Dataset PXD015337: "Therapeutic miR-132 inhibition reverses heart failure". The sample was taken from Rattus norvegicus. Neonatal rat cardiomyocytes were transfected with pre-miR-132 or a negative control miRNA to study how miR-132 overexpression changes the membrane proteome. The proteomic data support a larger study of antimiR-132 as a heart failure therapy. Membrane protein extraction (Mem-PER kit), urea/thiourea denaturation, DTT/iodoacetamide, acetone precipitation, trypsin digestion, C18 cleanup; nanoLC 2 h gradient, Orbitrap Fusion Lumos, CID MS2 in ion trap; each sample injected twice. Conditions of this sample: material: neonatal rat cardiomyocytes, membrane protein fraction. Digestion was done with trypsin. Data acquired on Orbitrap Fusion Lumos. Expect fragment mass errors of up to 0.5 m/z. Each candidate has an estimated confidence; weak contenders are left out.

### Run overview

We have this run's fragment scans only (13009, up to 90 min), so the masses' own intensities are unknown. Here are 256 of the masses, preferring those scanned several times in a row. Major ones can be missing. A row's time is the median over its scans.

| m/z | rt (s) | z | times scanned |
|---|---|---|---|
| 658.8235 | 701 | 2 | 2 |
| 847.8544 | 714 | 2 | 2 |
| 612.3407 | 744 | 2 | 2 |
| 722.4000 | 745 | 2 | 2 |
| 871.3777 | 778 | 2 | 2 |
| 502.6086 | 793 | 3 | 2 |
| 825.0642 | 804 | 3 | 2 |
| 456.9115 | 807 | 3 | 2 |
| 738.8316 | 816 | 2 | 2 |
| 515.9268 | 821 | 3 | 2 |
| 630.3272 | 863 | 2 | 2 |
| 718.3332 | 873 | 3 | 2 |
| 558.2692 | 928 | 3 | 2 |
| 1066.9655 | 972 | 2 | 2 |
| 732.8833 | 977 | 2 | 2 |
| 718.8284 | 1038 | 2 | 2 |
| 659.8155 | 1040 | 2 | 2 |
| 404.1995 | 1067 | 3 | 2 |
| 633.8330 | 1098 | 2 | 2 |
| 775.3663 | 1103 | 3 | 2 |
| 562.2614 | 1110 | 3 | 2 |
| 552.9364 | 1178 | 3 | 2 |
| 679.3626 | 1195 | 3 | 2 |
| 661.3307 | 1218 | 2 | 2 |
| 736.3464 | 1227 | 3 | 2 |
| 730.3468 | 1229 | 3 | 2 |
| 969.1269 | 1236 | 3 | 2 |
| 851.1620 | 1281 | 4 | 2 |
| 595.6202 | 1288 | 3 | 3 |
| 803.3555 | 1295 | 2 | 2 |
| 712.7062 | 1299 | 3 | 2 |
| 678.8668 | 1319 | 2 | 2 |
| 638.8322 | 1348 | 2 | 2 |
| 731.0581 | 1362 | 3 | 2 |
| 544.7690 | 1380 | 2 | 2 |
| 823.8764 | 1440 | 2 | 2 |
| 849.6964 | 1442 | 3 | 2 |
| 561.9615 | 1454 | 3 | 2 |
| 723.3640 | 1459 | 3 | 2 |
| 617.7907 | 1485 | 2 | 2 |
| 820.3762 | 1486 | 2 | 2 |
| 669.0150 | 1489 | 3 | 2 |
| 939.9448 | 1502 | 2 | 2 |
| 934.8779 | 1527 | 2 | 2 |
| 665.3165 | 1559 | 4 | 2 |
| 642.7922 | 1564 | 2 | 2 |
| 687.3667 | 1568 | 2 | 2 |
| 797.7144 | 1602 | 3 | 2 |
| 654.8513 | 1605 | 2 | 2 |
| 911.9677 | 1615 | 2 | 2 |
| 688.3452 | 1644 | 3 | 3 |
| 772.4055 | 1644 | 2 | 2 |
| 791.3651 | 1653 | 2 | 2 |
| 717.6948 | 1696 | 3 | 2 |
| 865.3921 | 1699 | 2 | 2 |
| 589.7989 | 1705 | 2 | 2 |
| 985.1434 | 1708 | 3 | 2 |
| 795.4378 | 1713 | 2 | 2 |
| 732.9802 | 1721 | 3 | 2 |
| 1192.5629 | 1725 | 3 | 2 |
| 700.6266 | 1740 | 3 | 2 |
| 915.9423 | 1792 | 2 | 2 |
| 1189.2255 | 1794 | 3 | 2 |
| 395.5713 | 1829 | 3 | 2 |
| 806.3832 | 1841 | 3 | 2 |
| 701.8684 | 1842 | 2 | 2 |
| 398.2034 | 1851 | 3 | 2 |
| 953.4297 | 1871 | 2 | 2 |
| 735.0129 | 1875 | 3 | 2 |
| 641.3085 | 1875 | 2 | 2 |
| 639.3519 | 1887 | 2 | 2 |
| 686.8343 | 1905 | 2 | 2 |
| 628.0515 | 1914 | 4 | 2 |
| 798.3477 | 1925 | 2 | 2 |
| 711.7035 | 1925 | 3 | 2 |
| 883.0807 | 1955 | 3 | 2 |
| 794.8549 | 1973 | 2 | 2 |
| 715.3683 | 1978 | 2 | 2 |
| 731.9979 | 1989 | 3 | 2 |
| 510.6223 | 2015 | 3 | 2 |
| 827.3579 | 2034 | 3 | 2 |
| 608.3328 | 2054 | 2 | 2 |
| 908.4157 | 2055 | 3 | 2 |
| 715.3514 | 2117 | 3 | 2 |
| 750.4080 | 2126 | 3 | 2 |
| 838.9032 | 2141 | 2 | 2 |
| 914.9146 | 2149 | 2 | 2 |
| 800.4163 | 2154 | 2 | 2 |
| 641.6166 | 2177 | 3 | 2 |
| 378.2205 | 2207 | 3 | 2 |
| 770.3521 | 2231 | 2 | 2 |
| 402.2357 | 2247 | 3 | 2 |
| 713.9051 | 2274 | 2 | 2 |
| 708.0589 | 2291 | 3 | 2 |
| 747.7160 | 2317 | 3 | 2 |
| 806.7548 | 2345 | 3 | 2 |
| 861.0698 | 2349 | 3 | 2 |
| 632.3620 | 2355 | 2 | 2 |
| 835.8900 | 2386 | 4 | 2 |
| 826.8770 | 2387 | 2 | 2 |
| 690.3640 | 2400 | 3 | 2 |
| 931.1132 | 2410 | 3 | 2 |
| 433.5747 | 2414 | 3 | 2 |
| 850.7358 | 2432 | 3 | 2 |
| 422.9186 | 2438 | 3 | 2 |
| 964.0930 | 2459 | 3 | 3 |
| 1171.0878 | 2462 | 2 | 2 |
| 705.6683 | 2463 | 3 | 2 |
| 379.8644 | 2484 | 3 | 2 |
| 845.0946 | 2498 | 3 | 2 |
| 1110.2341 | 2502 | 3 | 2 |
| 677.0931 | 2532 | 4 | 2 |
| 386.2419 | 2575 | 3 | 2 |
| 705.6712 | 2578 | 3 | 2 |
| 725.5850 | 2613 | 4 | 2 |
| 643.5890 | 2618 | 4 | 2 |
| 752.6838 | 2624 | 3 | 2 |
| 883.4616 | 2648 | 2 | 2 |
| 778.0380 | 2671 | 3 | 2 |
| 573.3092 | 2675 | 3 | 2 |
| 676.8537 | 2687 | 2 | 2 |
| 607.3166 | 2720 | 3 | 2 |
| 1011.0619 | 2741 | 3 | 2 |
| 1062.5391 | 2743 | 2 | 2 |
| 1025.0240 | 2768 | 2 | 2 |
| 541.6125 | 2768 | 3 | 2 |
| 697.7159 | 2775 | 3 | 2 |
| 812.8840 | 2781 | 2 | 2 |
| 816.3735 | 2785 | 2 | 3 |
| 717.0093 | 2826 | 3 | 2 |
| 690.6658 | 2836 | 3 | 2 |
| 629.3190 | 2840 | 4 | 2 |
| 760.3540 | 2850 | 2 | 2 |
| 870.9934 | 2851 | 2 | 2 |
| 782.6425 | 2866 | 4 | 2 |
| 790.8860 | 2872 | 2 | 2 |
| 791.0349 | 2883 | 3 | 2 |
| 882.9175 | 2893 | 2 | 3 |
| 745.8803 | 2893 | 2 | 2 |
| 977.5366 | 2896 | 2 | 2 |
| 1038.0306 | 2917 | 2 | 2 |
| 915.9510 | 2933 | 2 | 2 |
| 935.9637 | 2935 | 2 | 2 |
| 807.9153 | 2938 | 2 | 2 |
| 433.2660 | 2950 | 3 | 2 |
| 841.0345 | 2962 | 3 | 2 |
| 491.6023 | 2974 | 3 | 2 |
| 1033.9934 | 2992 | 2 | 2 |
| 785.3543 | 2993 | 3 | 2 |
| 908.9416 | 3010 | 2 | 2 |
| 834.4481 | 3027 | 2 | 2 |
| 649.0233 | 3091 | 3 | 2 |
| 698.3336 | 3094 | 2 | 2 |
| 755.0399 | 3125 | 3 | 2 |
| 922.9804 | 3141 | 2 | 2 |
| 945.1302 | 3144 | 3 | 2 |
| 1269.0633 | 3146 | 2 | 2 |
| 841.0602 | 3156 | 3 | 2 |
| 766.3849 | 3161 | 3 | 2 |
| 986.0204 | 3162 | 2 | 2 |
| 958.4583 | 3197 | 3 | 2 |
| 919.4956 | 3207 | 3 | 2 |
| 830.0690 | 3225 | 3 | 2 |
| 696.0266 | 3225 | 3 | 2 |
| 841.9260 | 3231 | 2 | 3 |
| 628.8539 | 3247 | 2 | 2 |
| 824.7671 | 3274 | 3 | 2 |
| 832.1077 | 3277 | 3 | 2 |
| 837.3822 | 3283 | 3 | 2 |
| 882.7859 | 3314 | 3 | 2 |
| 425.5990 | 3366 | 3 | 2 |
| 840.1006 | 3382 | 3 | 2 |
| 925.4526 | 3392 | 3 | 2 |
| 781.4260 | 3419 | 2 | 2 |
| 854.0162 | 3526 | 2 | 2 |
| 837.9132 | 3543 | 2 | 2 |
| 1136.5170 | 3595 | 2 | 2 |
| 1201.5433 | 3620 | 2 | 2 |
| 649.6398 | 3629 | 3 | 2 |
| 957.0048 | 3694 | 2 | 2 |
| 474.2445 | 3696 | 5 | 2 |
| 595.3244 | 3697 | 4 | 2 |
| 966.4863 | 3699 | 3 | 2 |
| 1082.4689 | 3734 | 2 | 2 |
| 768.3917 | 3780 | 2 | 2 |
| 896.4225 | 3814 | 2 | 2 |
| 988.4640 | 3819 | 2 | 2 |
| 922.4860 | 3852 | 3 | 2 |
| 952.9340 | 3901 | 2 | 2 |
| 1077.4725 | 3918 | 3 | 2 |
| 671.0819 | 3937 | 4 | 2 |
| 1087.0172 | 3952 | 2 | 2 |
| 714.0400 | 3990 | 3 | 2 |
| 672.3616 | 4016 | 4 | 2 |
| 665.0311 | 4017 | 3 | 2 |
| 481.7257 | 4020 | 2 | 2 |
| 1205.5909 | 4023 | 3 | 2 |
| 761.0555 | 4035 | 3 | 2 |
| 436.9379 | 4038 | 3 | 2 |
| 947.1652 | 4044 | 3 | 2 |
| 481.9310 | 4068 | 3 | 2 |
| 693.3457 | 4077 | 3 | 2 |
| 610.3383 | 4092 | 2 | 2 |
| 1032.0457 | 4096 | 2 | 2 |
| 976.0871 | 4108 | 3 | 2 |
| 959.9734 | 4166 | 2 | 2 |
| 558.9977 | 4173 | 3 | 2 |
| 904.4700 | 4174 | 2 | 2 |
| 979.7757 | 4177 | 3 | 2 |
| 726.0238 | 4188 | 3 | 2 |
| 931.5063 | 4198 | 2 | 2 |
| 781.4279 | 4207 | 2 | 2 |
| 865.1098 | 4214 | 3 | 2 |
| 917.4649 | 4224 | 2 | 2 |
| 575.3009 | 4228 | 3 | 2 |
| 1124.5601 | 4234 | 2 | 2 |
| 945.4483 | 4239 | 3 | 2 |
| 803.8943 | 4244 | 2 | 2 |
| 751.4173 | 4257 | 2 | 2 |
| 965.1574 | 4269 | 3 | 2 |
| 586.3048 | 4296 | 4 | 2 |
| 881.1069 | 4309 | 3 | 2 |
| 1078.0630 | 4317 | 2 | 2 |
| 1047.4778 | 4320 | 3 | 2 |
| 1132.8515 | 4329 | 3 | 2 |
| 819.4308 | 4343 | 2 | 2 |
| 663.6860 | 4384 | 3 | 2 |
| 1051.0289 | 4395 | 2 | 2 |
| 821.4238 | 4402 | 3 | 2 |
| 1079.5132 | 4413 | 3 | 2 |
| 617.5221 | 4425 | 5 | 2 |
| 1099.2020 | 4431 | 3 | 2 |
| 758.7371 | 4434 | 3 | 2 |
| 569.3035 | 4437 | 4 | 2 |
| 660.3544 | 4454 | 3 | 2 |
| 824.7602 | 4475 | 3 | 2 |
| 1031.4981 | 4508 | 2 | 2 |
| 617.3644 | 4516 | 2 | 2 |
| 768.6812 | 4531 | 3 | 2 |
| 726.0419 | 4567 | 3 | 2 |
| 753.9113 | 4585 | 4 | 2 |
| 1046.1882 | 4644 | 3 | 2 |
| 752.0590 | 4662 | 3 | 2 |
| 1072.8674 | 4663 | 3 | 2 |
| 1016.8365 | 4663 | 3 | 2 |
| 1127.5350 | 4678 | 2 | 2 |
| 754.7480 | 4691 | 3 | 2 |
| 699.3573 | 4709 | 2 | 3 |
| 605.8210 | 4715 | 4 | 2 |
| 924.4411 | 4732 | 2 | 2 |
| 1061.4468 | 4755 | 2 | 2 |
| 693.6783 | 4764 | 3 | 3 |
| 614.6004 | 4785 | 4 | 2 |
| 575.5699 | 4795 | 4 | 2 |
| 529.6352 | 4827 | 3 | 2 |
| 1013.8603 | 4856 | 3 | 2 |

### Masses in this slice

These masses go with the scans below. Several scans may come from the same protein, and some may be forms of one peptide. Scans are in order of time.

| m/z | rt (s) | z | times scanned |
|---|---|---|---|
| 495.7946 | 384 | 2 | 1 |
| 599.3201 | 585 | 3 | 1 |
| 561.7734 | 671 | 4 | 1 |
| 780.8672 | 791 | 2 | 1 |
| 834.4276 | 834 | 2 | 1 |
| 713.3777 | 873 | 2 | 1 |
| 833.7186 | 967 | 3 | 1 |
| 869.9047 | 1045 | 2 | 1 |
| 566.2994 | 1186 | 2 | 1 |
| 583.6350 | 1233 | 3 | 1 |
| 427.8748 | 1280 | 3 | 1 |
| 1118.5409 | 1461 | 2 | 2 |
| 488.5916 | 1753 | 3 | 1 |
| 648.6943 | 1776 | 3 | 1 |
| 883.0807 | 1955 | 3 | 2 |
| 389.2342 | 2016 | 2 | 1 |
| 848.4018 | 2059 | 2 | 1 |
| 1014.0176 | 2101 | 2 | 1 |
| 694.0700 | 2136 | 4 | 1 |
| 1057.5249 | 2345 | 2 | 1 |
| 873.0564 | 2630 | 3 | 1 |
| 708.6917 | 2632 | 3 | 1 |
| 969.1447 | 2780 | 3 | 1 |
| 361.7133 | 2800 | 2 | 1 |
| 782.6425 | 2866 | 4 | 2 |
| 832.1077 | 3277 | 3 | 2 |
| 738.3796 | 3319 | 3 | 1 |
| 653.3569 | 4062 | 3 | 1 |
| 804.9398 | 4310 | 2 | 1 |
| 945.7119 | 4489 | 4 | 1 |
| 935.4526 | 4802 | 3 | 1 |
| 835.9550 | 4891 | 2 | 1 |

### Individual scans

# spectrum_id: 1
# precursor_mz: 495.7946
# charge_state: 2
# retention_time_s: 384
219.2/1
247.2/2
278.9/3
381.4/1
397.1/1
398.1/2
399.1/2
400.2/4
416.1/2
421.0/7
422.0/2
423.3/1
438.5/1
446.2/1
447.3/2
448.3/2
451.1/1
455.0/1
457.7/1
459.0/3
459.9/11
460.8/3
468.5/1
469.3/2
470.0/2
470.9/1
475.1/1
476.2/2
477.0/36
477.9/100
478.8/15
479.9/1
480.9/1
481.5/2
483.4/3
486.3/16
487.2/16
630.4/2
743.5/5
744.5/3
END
ID: no reliable match

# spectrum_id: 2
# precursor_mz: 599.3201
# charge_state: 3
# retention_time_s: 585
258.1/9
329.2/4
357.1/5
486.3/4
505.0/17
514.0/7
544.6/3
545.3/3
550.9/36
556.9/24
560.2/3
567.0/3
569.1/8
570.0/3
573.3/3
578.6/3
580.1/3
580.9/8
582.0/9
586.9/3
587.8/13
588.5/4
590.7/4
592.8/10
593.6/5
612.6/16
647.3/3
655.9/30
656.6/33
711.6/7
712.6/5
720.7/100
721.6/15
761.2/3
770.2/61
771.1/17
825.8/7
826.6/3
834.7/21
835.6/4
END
ID: GAEVESSQPLRNPQRK
Match probability: 99%
Lower-ranked matches: none
From: Cation-independent mannose-6-phosphate receptor (Igf2r, G3V824)
Fragment assignments:
mz,ion
258.1,b3
357.1,b4
486.3,b5
505.0,y8 2+
550.9,b15 3+
556.9,y14 3+
573.3,b6
612.6,y10 2+
655.9,y11 2+
720.7,y12 2+
770.2,y13 2+
834.7,y14 2+

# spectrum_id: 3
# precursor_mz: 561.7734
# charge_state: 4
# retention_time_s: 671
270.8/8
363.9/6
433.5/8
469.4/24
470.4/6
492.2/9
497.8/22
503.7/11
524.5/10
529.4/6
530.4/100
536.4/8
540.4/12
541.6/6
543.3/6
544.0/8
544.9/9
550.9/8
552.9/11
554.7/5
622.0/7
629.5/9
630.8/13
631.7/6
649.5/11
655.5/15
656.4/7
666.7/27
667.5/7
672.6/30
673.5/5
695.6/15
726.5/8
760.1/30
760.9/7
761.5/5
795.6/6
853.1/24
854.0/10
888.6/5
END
ID: TKEMKAEEPSEEEADAPKPK
Match probability: 99%
Lower-ranked matches: none
From: Nucleolar RNA helicase 2 (Ddx21, Q3B8Q1)
Fragment assignments:
mz,ion
270.8,y5 2+
363.9,y7 2+
433.5,y12 3+
469.4,y4
470.4,y4 isotope
540.4,y5
622.0,b11-H2O 2+
629.5,y17 3+
630.8,b11 2+
649.5,y12 2+
655.5,y6
656.4,y6 isotope
672.6,y18 3+
695.6,b12 2+
726.5,y7
760.1,b13 2+
795.6,b14 2+
853.1,b15 2+
888.6,b16 2+

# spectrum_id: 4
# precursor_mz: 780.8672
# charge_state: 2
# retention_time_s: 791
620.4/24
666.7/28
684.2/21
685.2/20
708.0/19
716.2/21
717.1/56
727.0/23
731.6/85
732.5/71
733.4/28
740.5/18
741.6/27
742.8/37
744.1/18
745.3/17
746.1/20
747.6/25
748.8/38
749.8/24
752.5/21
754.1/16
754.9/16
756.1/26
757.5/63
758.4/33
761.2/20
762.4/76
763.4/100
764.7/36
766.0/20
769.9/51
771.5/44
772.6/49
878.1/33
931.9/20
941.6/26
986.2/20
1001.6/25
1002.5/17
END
ID: KTTNDMIHAENMR
Match probability: 90%
Lower-ranked matches: none
From: Moesin (Msn, O35763)
Fragment assignments:
mz,ion
620.4,y5
717.1,y12 2+
757.5,y6
758.4,y6 isotope
941.6,b8
1001.6,y8
1002.5,y8 isotope

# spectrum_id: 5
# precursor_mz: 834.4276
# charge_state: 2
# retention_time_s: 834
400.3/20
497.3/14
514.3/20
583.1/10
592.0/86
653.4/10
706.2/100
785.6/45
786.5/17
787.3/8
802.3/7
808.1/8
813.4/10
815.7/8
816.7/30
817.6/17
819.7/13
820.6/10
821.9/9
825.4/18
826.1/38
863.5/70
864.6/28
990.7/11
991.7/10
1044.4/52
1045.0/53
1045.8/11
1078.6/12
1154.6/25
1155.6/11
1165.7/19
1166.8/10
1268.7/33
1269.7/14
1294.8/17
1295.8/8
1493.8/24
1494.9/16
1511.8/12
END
ID: GAEVESSQPLRNPQR
Match probability: 90%
Lower-ranked matches: none
From: Cation-independent mannose-6-phosphate receptor (Igf2r, G3V824)
Fragment assignments:
mz,ion
400.3,y3
497.3,y4-NH3
514.3,y4
583.1,y10-H2O 2+
592.0,y10 2+
653.4,y5-NH3
706.2,y12 2+
825.4,precursor-H2O 2+
863.5,y7-NH3
864.6,y7-NH3 isotope
1078.6,y9-NH3
1154.6,b11
1155.6,b11 isotope
1165.7,y10-NH3
1166.8,y10-NH3 isotope
1268.7,b12
1269.7,b12 isotope
1493.8,b14
1494.9,b14 isotope

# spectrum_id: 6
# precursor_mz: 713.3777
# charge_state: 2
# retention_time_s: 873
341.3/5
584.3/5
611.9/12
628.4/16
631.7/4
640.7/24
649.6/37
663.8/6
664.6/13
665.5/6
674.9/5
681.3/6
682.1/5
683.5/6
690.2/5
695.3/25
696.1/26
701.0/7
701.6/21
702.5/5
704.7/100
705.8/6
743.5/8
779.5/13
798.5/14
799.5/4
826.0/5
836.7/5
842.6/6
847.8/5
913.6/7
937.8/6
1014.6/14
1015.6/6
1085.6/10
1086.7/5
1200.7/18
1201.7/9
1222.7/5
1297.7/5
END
ID: KPWTAVDTSVHGK
Match probability: 99%
Lower-ranked matches: none
From: Cation-independent mannose-6-phosphate receptor (Igf2r, G3V824)
Fragment assignments:
mz,ion
341.3,y3
584.3,b5
611.9,b11 2+
628.4,y6
640.7,b12 2+ or y12-H2O 2+
649.6,y12 2+
683.5,b6
704.7,precursor-H2O 2+
743.5,y7
798.5,b7
799.5,b7 isotope
842.6,y8
913.6,y9
1014.6,y10
1015.6,y10 isotope
1085.6,b10
1086.7,b10 isotope
1200.7,y11
1201.7,y11 isotope
1222.7,b11
1297.7,y12

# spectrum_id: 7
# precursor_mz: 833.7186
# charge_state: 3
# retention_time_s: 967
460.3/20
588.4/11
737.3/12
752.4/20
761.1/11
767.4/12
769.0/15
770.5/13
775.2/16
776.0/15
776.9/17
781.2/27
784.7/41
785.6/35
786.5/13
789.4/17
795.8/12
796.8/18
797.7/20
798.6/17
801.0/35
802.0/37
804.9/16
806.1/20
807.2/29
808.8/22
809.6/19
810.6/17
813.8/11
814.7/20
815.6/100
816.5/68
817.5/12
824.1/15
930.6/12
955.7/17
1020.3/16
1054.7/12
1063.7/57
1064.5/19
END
ID: SASKSESEGTEESMETLQKPSEK
Match probability: 90%
Lower-ranked matches: none
From: Nucleolar RNA helicase 2 (Ddx21, Q3B8Q1)
Fragment assignments:
mz,ion
460.3,y4
588.4,y5
781.2,y21 3+
789.4,b8-NH3
804.9,y22 3+
930.6,y8
955.7,y17 2+
1063.7,y19 2+

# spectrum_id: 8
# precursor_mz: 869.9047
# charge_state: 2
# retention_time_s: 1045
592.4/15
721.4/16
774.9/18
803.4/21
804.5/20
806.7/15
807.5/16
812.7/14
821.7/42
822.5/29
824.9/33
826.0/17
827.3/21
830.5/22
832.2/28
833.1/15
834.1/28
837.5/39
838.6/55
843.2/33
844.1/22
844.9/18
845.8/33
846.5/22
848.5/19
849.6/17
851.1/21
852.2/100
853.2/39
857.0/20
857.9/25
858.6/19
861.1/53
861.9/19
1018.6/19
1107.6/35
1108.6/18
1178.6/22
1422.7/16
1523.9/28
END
ID: SKTDEATEGVEEAASSK
Match probability: 99%
Lower-ranked matches: none
From: Nucleolar RNA helicase 2 (Ddx21, Q3B8Q1)
Fragment assignments:
mz,ion
592.4,y6
721.4,y7
803.4,y8-NH3
861.1,precursor-H2O 2+
1018.6,b10
1107.6,y11
1108.6,y11 isotope
1178.6,y12
1422.7,y14
1523.9,y15

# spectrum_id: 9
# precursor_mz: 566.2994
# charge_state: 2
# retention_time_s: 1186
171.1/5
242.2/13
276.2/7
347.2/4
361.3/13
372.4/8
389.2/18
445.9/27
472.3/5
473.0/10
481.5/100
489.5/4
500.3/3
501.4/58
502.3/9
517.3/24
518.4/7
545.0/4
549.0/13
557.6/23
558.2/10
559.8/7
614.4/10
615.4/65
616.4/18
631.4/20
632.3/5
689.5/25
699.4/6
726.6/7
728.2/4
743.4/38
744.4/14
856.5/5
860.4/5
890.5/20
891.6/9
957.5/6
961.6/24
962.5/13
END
ID: AVAFQNPQTR
Match probability: 99%
Lower-ranked matches: none
From: Cytochrome b-c1 complex subunit 2, mitochondrial (Uqcrc2, P32551)
Fragment assignments:
mz,ion
171.1,b2
242.2,b3
276.2,y2
361.3,a4
372.4,y6 2+
389.2,b4
445.9,y7 2+
472.3,y8-H2O 2+
481.5,y8 2+
500.3,b5-NH3
501.4,y4
502.3,y4 isotope
517.3,b5
518.4,b5 isotope
557.6,precursor-H2O 2+
614.4,b6-NH3
615.4,y5
616.4,y5 isotope
631.4,b6
632.3,b6 isotope
726.6,y6-NH3
743.4,y6
744.4,y6 isotope
856.5,b8
890.5,y7
891.6,y7 isotope
957.5,b9
961.6,y8
962.5,y8 isotope

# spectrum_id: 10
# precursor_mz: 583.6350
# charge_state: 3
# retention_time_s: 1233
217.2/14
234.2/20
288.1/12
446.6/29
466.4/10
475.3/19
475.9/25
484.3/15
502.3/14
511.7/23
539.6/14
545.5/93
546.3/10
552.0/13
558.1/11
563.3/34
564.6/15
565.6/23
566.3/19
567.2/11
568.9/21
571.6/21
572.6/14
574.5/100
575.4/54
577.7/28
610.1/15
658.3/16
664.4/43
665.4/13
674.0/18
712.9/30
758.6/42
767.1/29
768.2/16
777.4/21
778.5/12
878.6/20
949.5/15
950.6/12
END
ID: DTGEKLTIAEKEAESK
Match probability: 99%
Lower-ranked matches: none
From: Bifunctional glutamate/proline--tRNA ligase (Eprs1, A0A8I6GJ92)
Fragment assignments:
mz,ion
217.2,b2 or y2-NH3
234.2,y2
446.6,y8 2+
545.5,y15 3+
563.3,y5
577.7,precursor-H2O 3+
610.1,y11 2+
658.3,b12 2+
674.0,y12 2+
758.6,b14 2+
767.1,y14 2+

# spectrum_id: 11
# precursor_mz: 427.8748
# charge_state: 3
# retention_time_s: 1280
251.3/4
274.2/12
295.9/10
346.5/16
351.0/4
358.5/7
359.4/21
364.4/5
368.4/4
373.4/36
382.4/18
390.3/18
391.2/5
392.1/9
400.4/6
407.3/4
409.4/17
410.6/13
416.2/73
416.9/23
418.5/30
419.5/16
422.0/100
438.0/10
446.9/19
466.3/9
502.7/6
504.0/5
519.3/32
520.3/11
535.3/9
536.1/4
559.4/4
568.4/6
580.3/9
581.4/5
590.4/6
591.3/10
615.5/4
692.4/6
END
ID: KEFGETAEGWK
Match probability: 99%
Lower-ranked matches: none
From: Nucleobindin-1 (Nucb1, Q63083)
Fragment assignments:
mz,ion
295.9,y5 2+
346.5,y6 2+
373.4,b7-H2O 2+
382.4,b7 2+
390.3,y3
391.2,y3 isotope
422.0,precursor-H2O 3+
446.9,b8 2+
466.3,b9-H2O 2+
519.3,y4
520.3,y4 isotope
590.4,y5
591.3,b5
692.4,b6

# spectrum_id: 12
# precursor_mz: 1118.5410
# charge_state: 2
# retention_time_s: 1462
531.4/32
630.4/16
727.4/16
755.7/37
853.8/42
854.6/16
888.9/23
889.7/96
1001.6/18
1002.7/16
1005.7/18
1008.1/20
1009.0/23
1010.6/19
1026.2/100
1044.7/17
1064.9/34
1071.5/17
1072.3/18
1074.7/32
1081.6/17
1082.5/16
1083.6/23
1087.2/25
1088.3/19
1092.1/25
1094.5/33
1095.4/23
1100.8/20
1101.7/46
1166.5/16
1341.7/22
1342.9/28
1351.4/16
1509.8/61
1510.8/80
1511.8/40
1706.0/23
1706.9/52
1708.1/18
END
ID: ADTGDAPVPAPAGDQKDVPASEK
Match probability: 90%
Lower-ranked matches: none
From: Nucleobindin-1 (Nucb1, Q63083)
Fragment assignments:
mz,ion
531.4,y5 or b6
630.4,y6
727.4,b8
755.7,y15 2+
853.8,y17 2+ or b18 2+
1001.6,y9
1341.7,y13
1509.8,y15
1706.0,y17 or b18

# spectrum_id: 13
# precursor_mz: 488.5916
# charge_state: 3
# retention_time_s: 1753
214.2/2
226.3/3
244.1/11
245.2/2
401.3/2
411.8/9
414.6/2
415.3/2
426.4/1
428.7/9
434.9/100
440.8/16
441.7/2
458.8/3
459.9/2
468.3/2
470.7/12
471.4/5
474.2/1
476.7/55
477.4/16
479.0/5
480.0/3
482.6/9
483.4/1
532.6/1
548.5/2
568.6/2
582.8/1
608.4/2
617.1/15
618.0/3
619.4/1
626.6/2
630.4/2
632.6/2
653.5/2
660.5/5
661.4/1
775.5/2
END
ID: GSSPSDRGTAFIIR
Match probability: 90%
Lower-ranked matches: none
From: Cation-independent mannose-6-phosphate receptor (Igf2r, G3V824)
Fragment assignments:
mz,ion
214.2,b3-H2O
411.8,y11 3+
434.9,y12-H2O 3+
440.8,y12 3+
482.6,precursor-H2O 3+
548.5,y4
568.6,y10 2+
617.1,y11 2+
660.5,y12 2+

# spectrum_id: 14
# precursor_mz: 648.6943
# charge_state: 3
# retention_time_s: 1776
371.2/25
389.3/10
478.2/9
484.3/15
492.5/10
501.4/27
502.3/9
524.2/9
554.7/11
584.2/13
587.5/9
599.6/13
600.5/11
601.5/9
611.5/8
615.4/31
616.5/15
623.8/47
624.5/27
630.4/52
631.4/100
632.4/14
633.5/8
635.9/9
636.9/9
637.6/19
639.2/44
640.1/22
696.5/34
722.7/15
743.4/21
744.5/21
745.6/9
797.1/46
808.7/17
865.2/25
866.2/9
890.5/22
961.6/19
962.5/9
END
Compared with scan 9, the neutral mass is about 812.48 Da heavier. Recurring here: that scan's y4, y5, y6, y7 and y8.
ID: SQLKIDKAVAFQNPQTR
Match probability: 99%
Lower-ranked matches: none
From: Cytochrome b-c1 complex subunit 2, mitochondrial (Uqcrc2, P32551)
Fragment assignments:
mz,ion
484.3,y4-NH3
492.5,b9 2+
501.4,y4
502.3,y4 isotope
615.4,y5
616.5,y5 isotope
630.4,y11 2+
722.7,b13 2+
743.4,y6
744.5,y13 2+
808.7,y14 2+
865.2,y15 2+
890.5,y7
961.6,y8
962.5,y8 isotope

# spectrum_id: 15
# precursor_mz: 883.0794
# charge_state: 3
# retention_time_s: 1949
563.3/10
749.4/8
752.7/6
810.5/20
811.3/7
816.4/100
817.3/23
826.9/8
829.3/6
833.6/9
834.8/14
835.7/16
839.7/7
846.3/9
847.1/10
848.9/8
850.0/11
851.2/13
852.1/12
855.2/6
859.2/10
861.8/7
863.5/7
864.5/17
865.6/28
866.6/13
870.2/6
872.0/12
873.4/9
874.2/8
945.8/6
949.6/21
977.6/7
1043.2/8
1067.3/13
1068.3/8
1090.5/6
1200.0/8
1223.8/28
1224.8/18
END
ID: SNPSENEEKEAQSQLVKADEMQR
Match probability: 90%
Lower-ranked matches: none
From: DnaJ homolog subfamily C member 3 (Dnajc3, Q9R0T3)
Fragment assignments:
mz,ion
563.3,y4
749.4,y6
752.7,y13 2+
816.4,y21 3+
870.2,b8-NH3
872.0,y15-H2O 2+
945.8,y16 2+
1043.2,b19 2+
1067.3,y18 2+
1223.8,y21 2+

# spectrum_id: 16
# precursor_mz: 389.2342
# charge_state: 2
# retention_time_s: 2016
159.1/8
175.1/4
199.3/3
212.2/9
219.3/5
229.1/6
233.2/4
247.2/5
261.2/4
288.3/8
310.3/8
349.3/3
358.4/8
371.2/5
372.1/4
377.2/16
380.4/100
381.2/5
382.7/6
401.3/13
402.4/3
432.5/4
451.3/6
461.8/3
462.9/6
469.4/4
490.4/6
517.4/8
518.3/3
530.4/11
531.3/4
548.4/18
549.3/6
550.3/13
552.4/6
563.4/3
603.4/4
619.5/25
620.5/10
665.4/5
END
ID: GTAFIIR
Match probability: 99%
Lower-ranked matches: none
From: Cation-independent mannose-6-phosphate receptor (Igf2r, G3V824)
Fragment assignments:
mz,ion
159.1,b2
175.1,y1
212.2,b3-H2O
288.3,y2
377.2,b4
380.4,precursor-H2O 2+
401.3,y3
402.4,y3 isotope
490.4,b5
530.4,y4-H2O
548.4,y4
549.3,y4 isotope
603.4,b6
619.5,y5
620.5,y5 isotope

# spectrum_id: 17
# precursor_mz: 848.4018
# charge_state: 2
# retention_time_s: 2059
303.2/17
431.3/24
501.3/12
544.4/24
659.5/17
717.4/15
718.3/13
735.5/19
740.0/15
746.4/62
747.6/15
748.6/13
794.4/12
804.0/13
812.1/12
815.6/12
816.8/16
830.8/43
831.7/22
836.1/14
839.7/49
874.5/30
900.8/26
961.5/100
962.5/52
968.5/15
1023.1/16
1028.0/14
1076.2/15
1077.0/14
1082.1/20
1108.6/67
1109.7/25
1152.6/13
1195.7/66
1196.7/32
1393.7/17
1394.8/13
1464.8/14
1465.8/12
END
ID: LSDGQSFSQSDLQAGR
Match probability: 99%
Lower-ranked matches: none
From: Chondroitin sulfate proteoglycan 4 (Cspg4, Q00657)
Fragment assignments:
mz,ion
303.2,y3
431.3,y4
501.3,b5
544.4,y5
659.5,y6
717.4,b7-H2O
735.5,b7
746.4,y7
747.6,y7 isotope
794.4,a8
839.7,precursor-H2O 2+
874.5,y8
961.5,y9
962.5,y9 isotope
1108.6,y10
1109.7,y10 isotope
1152.6,b11
1195.7,y11
1196.7,y11 isotope
1393.7,b13
1394.8,b13 isotope
1464.8,b14
1465.8,b14 isotope

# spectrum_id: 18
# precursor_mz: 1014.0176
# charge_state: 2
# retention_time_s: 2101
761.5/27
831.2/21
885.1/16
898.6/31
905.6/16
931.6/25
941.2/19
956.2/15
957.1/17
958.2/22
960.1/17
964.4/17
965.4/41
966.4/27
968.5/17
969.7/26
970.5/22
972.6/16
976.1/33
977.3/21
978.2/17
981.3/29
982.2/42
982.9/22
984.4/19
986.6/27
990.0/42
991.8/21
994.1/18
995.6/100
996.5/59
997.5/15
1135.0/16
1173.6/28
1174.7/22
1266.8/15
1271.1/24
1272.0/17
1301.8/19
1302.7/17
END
ID: LQENLQQFQHSTNQLAK
Match probability: 90%
Lower-ranked matches: none
From: Syntaxin-12 (Stx12, G3V7P1)
Fragment assignments:
mz,ion
761.5,y7
898.6,y8
1173.6,y10
1174.7,y10 isotope
1266.8,b10
1301.8,y11
1302.7,y11 isotope

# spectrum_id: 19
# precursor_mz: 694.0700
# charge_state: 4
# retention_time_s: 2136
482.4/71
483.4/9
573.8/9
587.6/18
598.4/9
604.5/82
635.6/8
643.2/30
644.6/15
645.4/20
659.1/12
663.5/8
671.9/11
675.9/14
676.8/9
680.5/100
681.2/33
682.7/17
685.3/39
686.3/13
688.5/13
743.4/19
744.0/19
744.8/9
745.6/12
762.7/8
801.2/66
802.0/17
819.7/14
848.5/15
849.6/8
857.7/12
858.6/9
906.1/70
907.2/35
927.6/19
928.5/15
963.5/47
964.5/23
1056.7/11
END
ID: RKFDDGEDPLDAETQQGGGSNPFHR
Match probability: 90%
Lower-ranked matches: none
From: DnaJ homolog subfamily C member 3 (Dnajc3, Q9R0T3)
Fragment assignments:
mz,ion
482.4,b8 2+
587.6,b10 2+
604.5,y17 3+
680.5,b12 2+
743.4,y14 2+ or y21 3+
801.2,y15 2+
848.5,b7
849.6,b7 isotope
857.7,y16 2+
906.1,y17 2+
963.5,b8 or y18 2+
1056.7,y10 or y20 2+

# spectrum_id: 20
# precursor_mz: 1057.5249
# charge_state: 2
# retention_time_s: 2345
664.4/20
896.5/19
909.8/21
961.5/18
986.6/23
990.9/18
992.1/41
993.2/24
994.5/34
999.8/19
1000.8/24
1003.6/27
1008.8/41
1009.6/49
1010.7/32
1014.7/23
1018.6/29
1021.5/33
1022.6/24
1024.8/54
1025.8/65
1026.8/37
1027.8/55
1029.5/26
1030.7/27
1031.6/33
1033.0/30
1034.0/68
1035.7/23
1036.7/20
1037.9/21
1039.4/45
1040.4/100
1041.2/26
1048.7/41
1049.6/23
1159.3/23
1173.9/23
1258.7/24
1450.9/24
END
ID: AGSRYENYNYLGTSHLLR
Match probability: 60%
Lower-ranked matches: other, 40%
From: Cytochrome b-c1 complex subunit 2, mitochondrial (Uqcrc2, P32551), if the peptide is right
Fragment assignments:
mz,ion
664.4,b6
896.5,y8
1048.7,precursor-H2O 2+
1173.9,y10
1450.9,y12

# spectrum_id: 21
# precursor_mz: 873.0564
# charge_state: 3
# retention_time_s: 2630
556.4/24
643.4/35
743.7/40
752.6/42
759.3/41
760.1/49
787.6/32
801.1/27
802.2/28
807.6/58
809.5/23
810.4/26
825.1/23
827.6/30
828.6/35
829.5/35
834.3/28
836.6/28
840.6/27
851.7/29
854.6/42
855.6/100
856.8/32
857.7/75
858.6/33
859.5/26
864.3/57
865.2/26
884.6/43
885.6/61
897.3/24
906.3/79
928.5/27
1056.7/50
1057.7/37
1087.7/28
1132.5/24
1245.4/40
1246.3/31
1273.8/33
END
Against scan 19, this peptide measures about 156.10 Da lighter. Shared peaks include scan 19's y15 2+, y16 2+ and y17 2+.
ID: KFDDGEDPLDAETQQGGGSNPFHR
Match probability: 90%
Lower-ranked matches: none
From: DnaJ homolog subfamily C member 3 (Dnajc3, Q9R0T3)
Fragment assignments:
mz,ion
556.4,y4
643.4,y12 2+
743.7,y14 2+
801.1,y15 2+
836.6,b15-H2O 2+
857.7,y16 2+
906.3,y17 2+
928.5,y9
1056.7,y20 2+ or y10
1132.5,b10
1245.4,y23 2+

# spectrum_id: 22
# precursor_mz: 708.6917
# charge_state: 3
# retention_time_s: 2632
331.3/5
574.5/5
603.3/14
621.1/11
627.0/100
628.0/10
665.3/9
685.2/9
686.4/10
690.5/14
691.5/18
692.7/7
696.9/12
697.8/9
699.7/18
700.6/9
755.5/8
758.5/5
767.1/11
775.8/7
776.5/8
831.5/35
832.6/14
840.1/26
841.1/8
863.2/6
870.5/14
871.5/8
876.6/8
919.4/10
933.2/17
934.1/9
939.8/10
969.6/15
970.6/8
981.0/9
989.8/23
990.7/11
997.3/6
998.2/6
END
ID: MDAKQEPNLQVDHMNLLK
Match probability: 99%
Lower-ranked matches: none
From: Nucleobindin-1 (Nucb1, Q63083)
Fragment assignments:
mz,ion
574.5,b5
603.3,y15 3+
627.0,y16 3+
665.3,y17 3+
685.2,b12 2+ or b6-H2O
755.5,y6
767.1,y13-H2O 2+
775.8,y13 2+
840.1,y14 2+
870.5,y7
871.5,y7 isotope
876.6,b15 2+
933.2,b16 2+
939.8,y16 2+
969.6,y8
970.6,y8 isotope
989.8,b17 2+
997.3,y17 2+

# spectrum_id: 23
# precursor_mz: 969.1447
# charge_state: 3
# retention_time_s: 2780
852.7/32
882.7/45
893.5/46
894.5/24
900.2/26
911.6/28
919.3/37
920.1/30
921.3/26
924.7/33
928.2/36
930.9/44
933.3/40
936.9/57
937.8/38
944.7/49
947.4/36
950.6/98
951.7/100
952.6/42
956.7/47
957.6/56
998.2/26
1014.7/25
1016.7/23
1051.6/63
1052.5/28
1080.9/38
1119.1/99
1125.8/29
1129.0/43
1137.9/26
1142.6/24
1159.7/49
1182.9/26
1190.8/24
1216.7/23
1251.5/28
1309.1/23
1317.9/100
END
ID: KLTVC[+57.0215]PESVQPLSSQSLSASSSTGSDPR
Match probability: 90%
Lower-ranked matches: none
From: Chondroitin sulfate proteoglycan 4 (Cspg4, Q00657)
Fragment assignments:
mz,ion
882.7,y18 2+
893.5,y9
894.5,y9 isotope
928.2,b17 2+
998.2,b19-H2O 2+
1014.7,b9
1051.6,y11
1052.5,y11 isotope
1137.9,b22 2+
1142.6,b10
1216.7,b24 2+
1251.5,y13
1317.9,b26 2+

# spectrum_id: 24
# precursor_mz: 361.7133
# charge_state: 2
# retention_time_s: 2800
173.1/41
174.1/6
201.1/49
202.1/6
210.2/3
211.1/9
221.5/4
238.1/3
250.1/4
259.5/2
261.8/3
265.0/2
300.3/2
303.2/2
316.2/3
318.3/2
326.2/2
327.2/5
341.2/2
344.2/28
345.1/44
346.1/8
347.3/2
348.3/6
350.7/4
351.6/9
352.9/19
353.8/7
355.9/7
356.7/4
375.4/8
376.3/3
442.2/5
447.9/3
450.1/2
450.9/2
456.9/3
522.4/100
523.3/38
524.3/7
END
ID: ATFAGKK
Match probability: 90%
Lower-ranked matches: none
From: Myelin transcription factor 1 (Myt1, A0ABK0LH20)
Fragment assignments:
mz,ion
173.1,b2
352.9,precursor-H2O 2+

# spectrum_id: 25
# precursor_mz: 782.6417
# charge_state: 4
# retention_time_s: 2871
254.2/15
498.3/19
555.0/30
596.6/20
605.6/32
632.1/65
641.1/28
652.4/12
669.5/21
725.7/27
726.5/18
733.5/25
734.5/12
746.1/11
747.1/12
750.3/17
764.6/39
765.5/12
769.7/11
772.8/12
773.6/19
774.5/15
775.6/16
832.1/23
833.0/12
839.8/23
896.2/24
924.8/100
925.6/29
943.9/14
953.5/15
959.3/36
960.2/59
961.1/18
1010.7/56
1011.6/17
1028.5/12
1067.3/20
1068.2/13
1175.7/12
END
ID: RPHFLQSELTAGQLVYAHGGGGTQQDGFR
Match probability: 90%
Lower-ranked matches: none
From: Chondroitin sulfate proteoglycan 4 (Cspg4, Q00657)
Fragment assignments:
mz,ion
254.2,b2
498.3,b8 2+
555.0,b9 2+ or y16 3+
605.6,b10 2+
641.1,b11 2+
669.5,b12 2+
725.7,y14 2+
733.5,b13 2+
750.3,y6
775.6,y15 2+
832.1,y16 2+
839.8,b15 2+
896.2,y17 2+
924.8,y18 2+
960.2,y19 2+
1010.7,y20 2+
1067.3,y21 2+

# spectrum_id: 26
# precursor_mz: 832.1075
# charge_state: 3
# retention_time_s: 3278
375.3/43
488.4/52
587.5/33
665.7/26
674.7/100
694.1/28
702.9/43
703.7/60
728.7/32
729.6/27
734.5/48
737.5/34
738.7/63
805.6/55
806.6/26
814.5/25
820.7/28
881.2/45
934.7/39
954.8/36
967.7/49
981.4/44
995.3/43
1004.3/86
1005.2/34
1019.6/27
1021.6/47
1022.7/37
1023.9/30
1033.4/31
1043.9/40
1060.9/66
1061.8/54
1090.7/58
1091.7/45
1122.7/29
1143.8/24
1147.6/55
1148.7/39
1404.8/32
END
ID: AHLQGPTGASVAGPQTSEAFVITVR
Match probability: 99%
Lower-ranked matches: none
From: Chondroitin sulfate proteoglycan 4 (Cspg4, Q00657)
Fragment assignments:
mz,ion
375.3,y3
488.4,y4
587.5,y5
665.7,y12-H2O 2+
674.7,y12 2+
694.1,y13-H2O 2+
702.9,y13 2+
734.5,y6
737.5,b16 2+
738.7,y14 2+
805.6,y7
806.6,y7 isotope
881.2,b19 2+
934.7,y8
954.8,b20 2+
1004.3,b21 2+
1019.6,b11
1021.6,y9
1022.7,y9 isotope
1060.9,b22 2+
1090.7,b12
1091.7,b12 isotope
1122.7,y10
1143.8,y23 2+
1147.6,b13
1148.7,b13 isotope
1404.8,y13

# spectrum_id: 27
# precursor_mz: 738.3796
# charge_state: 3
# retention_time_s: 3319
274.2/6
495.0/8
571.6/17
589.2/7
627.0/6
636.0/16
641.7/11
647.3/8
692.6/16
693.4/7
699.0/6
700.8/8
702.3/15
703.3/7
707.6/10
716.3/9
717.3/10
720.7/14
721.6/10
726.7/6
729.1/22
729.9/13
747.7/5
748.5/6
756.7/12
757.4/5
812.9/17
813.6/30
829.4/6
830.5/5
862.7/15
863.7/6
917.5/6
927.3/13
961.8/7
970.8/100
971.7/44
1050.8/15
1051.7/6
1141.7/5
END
ID: IC[+57.0215]SEVLQLEPDNVNALKDR
Match probability: 99%
Lower-ranked matches: none
From: DnaJ homolog subfamily C member 3 (Dnajc3, Q9R0T3)
Fragment assignments:
mz,ion
274.2,b2
571.6,y10 2+
589.2,b5
636.0,y11 2+
647.3,y17 3+
692.6,y12 2+
700.8,y18 3+
702.3,b6
703.3,b6 isotope
716.3,y6
756.7,y13 2+
812.9,y14 2+
862.7,y15 2+
927.3,y16 2+
970.8,y17 2+
1050.8,y18 2+
1141.7,y10

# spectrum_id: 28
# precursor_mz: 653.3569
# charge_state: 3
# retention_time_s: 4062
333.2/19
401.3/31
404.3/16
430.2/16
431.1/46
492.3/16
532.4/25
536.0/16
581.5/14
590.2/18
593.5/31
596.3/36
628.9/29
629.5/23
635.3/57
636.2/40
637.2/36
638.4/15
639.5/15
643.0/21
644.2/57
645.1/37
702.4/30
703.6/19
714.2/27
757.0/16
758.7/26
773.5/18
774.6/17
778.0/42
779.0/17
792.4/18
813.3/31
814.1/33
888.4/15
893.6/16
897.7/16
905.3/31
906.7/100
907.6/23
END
ID: RVVLLTQEMDAGLQAWK
Match probability: 99%
Lower-ranked matches: none
From: Large ribosomal subunit protein mL52 (Mrpl52, B2RYV8)
Fragment assignments:
mz,ion
333.2,y2
404.3,y3
532.4,y4
536.0,b9 2+
581.5,b5
593.5,b10 2+
628.9,b11 2+
702.4,y6
714.2,b13 2+
773.5,y7
778.0,b14 2+
792.4,b7-H2O
813.3,b15 2+
888.4,y8
897.7,b16-H2O 2+
906.7,b16 2+

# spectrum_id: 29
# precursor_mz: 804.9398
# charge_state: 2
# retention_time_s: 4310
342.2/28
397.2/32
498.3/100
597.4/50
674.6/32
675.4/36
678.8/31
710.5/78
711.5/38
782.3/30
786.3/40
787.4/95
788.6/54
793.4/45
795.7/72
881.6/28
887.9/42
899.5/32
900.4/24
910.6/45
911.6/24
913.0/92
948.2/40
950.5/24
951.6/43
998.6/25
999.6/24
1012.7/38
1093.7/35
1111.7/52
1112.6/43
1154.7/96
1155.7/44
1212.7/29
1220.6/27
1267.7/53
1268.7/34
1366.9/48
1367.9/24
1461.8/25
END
ID: LEVIDETVLVTYSK
Match probability: 99%
Lower-ranked matches: none
From: Cation-independent mannose-6-phosphate receptor (Igf2r, G3V824)
Fragment assignments:
mz,ion
342.2,b3
397.2,y3
498.3,y4
597.4,y5
710.5,y6
711.5,y6 isotope
795.7,precursor-H2O 2+
881.6,b8-H2O
899.5,b8
910.6,y8
911.6,y8 isotope
1012.7,b9
1093.7,b10-H2O
1111.7,b10
1112.6,b10 isotope
1154.7,y10
1155.7,y10 isotope
1212.7,b11
1267.7,y11
1268.7,y11 isotope
1366.9,y12
1367.9,y12 isotope

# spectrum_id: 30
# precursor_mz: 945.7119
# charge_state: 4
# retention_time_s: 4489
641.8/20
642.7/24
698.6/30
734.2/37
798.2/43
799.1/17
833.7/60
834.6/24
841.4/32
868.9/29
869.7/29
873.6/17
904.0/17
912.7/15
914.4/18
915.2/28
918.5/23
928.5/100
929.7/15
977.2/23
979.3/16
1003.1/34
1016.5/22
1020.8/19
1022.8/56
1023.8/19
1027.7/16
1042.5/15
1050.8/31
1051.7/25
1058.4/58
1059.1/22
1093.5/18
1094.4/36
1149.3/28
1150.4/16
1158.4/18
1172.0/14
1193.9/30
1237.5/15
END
ID: FFSDRETFHDIAQAASEFPGAQHYVGGNAALIGQK
Match probability: 90%
Lower-ranked matches: none
From: ADP-dependent glucokinase (Adpgk, G3V784)
Fragment assignments:
mz,ion
641.8,b10 2+
698.6,b11 2+
734.2,b12 2+
798.2,b13 2+
833.7,y25 3+ or b14 2+
841.4,y17 2+
868.9,b15 2+
912.7,b16 2+ or b24-H2O 3+
914.4,y18 2+
928.5,y10
929.7,y10 isotope
977.2,b17 2+
979.3,y19 2+
1022.8,y20 2+
1027.7,y11 or b28 3+
1050.8,b18 2+
1058.4,y21 2+
1093.5,y22 2+

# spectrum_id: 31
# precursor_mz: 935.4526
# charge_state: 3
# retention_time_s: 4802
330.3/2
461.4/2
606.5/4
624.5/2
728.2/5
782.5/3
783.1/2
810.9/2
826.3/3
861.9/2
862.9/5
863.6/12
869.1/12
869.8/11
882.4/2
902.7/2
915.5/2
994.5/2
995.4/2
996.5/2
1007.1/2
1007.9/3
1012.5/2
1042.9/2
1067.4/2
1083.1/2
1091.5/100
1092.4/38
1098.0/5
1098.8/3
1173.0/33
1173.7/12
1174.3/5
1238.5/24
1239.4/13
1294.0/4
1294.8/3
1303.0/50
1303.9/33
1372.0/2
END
ID: TVEMYPAYTEEELKRFEEELAAR
Match probability: 90%
Lower-ranked matches: none
From: Nucleobindin-1 (Nucb1, Q63083)
Fragment assignments:
mz,ion
624.5,b5
869.1,y21 3+
1042.9,y17 2+
1091.5,y18 2+
1173.0,y19 2+
1238.5,y20 2+
1303.0,y21 2+

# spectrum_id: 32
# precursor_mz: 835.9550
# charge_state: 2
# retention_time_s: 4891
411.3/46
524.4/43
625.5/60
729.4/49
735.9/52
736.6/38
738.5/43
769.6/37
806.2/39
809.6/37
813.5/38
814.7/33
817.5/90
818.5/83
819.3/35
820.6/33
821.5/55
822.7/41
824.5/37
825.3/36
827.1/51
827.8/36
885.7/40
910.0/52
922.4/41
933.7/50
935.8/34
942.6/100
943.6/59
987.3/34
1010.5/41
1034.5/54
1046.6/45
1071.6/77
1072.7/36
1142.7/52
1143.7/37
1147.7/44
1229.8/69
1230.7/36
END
ID: SLQLSAEGFLTLTYK
Match probability: 99%
Lower-ranked matches: none
From: Cation-independent mannose-6-phosphate receptor (Igf2r, G3V824)
Fragment assignments:
mz,ion
411.3,y3
524.4,y4
625.5,y5
729.4,b7
738.5,y6
827.1,precursor-H2O 2+
885.7,y7
942.6,y8
943.6,y8 isotope
1046.6,b10
1071.6,y9
1072.7,y9 isotope
1142.7,y10
1143.7,y10 isotope
1147.7,b11
1229.8,y11
1230.7,y11 isotope

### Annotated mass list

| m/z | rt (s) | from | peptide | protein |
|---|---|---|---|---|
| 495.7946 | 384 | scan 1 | unknown | - |
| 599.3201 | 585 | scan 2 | GAEVESSQPLRNPQRK | Igf2r |
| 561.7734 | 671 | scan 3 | TKEMKAEEPSEEEADAPKPK | Ddx21 |
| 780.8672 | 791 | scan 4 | KTTNDMIHAENMR | Msn |
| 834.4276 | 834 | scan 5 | GAEVESSQPLRNPQR | Igf2r |
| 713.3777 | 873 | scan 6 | KPWTAVDTSVHGK | Igf2r |
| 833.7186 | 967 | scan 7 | SASKSESEGTEESMETLQKPSEK | Ddx21 |
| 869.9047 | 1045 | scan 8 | SKTDEATEGVEEAASSK | Ddx21 |
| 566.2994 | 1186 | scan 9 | AVAFQNPQTR | Uqcrc2 |
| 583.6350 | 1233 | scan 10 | DTGEKLTIAEKEAESK | Eprs1 |
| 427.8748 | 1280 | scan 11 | KEFGETAEGWK | Nucb1 |
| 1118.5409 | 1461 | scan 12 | ADTGDAPVPAPAGDQKDVPASEK | Nucb1 |
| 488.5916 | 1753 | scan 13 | GSSPSDRGTAFIIR | Igf2r |
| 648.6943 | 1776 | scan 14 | SQLKIDKAVAFQNPQTR | Uqcrc2 |
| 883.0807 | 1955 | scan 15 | SNPSENEEKEAQSQLVKADEMQR | Dnajc3 |
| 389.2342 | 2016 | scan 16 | GTAFIIR | Igf2r |
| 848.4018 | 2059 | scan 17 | LSDGQSFSQSDLQAGR | Cspg4 |
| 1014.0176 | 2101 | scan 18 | LQENLQQFQHSTNQLAK | Stx12 |
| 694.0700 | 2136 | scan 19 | RKFDDGEDPLDAETQQGGGSNPFHR | Dnajc3 |
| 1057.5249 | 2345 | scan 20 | AGSRYENYNYLGTSHLLR (uncertain) | Uqcrc2, if the peptide is right |
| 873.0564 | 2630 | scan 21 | KFDDGEDPLDAETQQGGGSNPFHR | Dnajc3 |
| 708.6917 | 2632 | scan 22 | MDAKQEPNLQVDHMNLLK | Nucb1 |
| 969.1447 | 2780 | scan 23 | KLTVC[+57.0215]PESVQPLSSQSLSASSSTGSDPR | Cspg4 |
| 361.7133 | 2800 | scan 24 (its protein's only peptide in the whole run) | ATFAGKK | Myt1 (rests on one peptide) |
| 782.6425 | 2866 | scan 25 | RPHFLQSELTAGQLVYAHGGGGTQQDGFR | Cspg4 |
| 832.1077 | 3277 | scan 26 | AHLQGPTGASVAGPQTSEAFVITVR | Cspg4 |
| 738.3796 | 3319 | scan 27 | IC[+57.0215]SEVLQLEPDNVNALKDR | Dnajc3 |
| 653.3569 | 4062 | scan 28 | RVVLLTQEMDAGLQAWK | Mrpl52 |
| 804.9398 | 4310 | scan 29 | LEVIDETVLVTYSK | Igf2r |
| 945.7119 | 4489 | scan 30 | FFSDRETFHDIAQAASEFPGAQHYVGGNAALIGQK | Adpgk |
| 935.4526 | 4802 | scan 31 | TVEMYPAYTEEELKRFEEELAAR | Nucb1 |
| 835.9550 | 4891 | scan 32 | SLQLSAEGFLTLTYK | Igf2r |

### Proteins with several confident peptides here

- Scans 2, 5, 6, 13, 16, 29 and 32: 7 peptides of Cation-independent mannose-6-phosphate receptor (Igf2r, G3V824). These scans cover residues 1002-1030, 1095-1107, 2056-2069 and 2416-2431 of its 2481 residues.
- Scans 3, 7 and 8: 3 peptides of Nucleolar RNA helicase 2 (Ddx21, Q3B8Q1). These scans cover residues 7-29, 38-54 and 110-129 of its 782 residues.
- Scans 9 and 14: 2 peptides of Cytochrome b-c1 complex subunit 2, mitochondrial (Uqcrc2, P32551). These scans cover residues 155-171 of its 452 residues. Scan 20 may belong here too.
- Scans 11, 12, 22 and 31: 4 peptides of Nucleobindin-1 (Nucb1, Q63083). These scans cover residues 118-135, 323-356 and 420-442 of its 459 residues.
- Scans 15, 19, 21 and 27: 4 peptides of DnaJ homolog subfamily C member 3 (Dnajc3, Q9R0T3). These scans cover residues 134-156, 328-346 and 456-480 of its 504 residues.
- Scans 17, 23, 25 and 26: 4 peptides of Chondroitin sulfate proteoglycan 4 (Cspg4, Q00657). These scans cover residues 845-860, 1593-1620, 1775-1803 and 1806-1830 of its 2326 residues.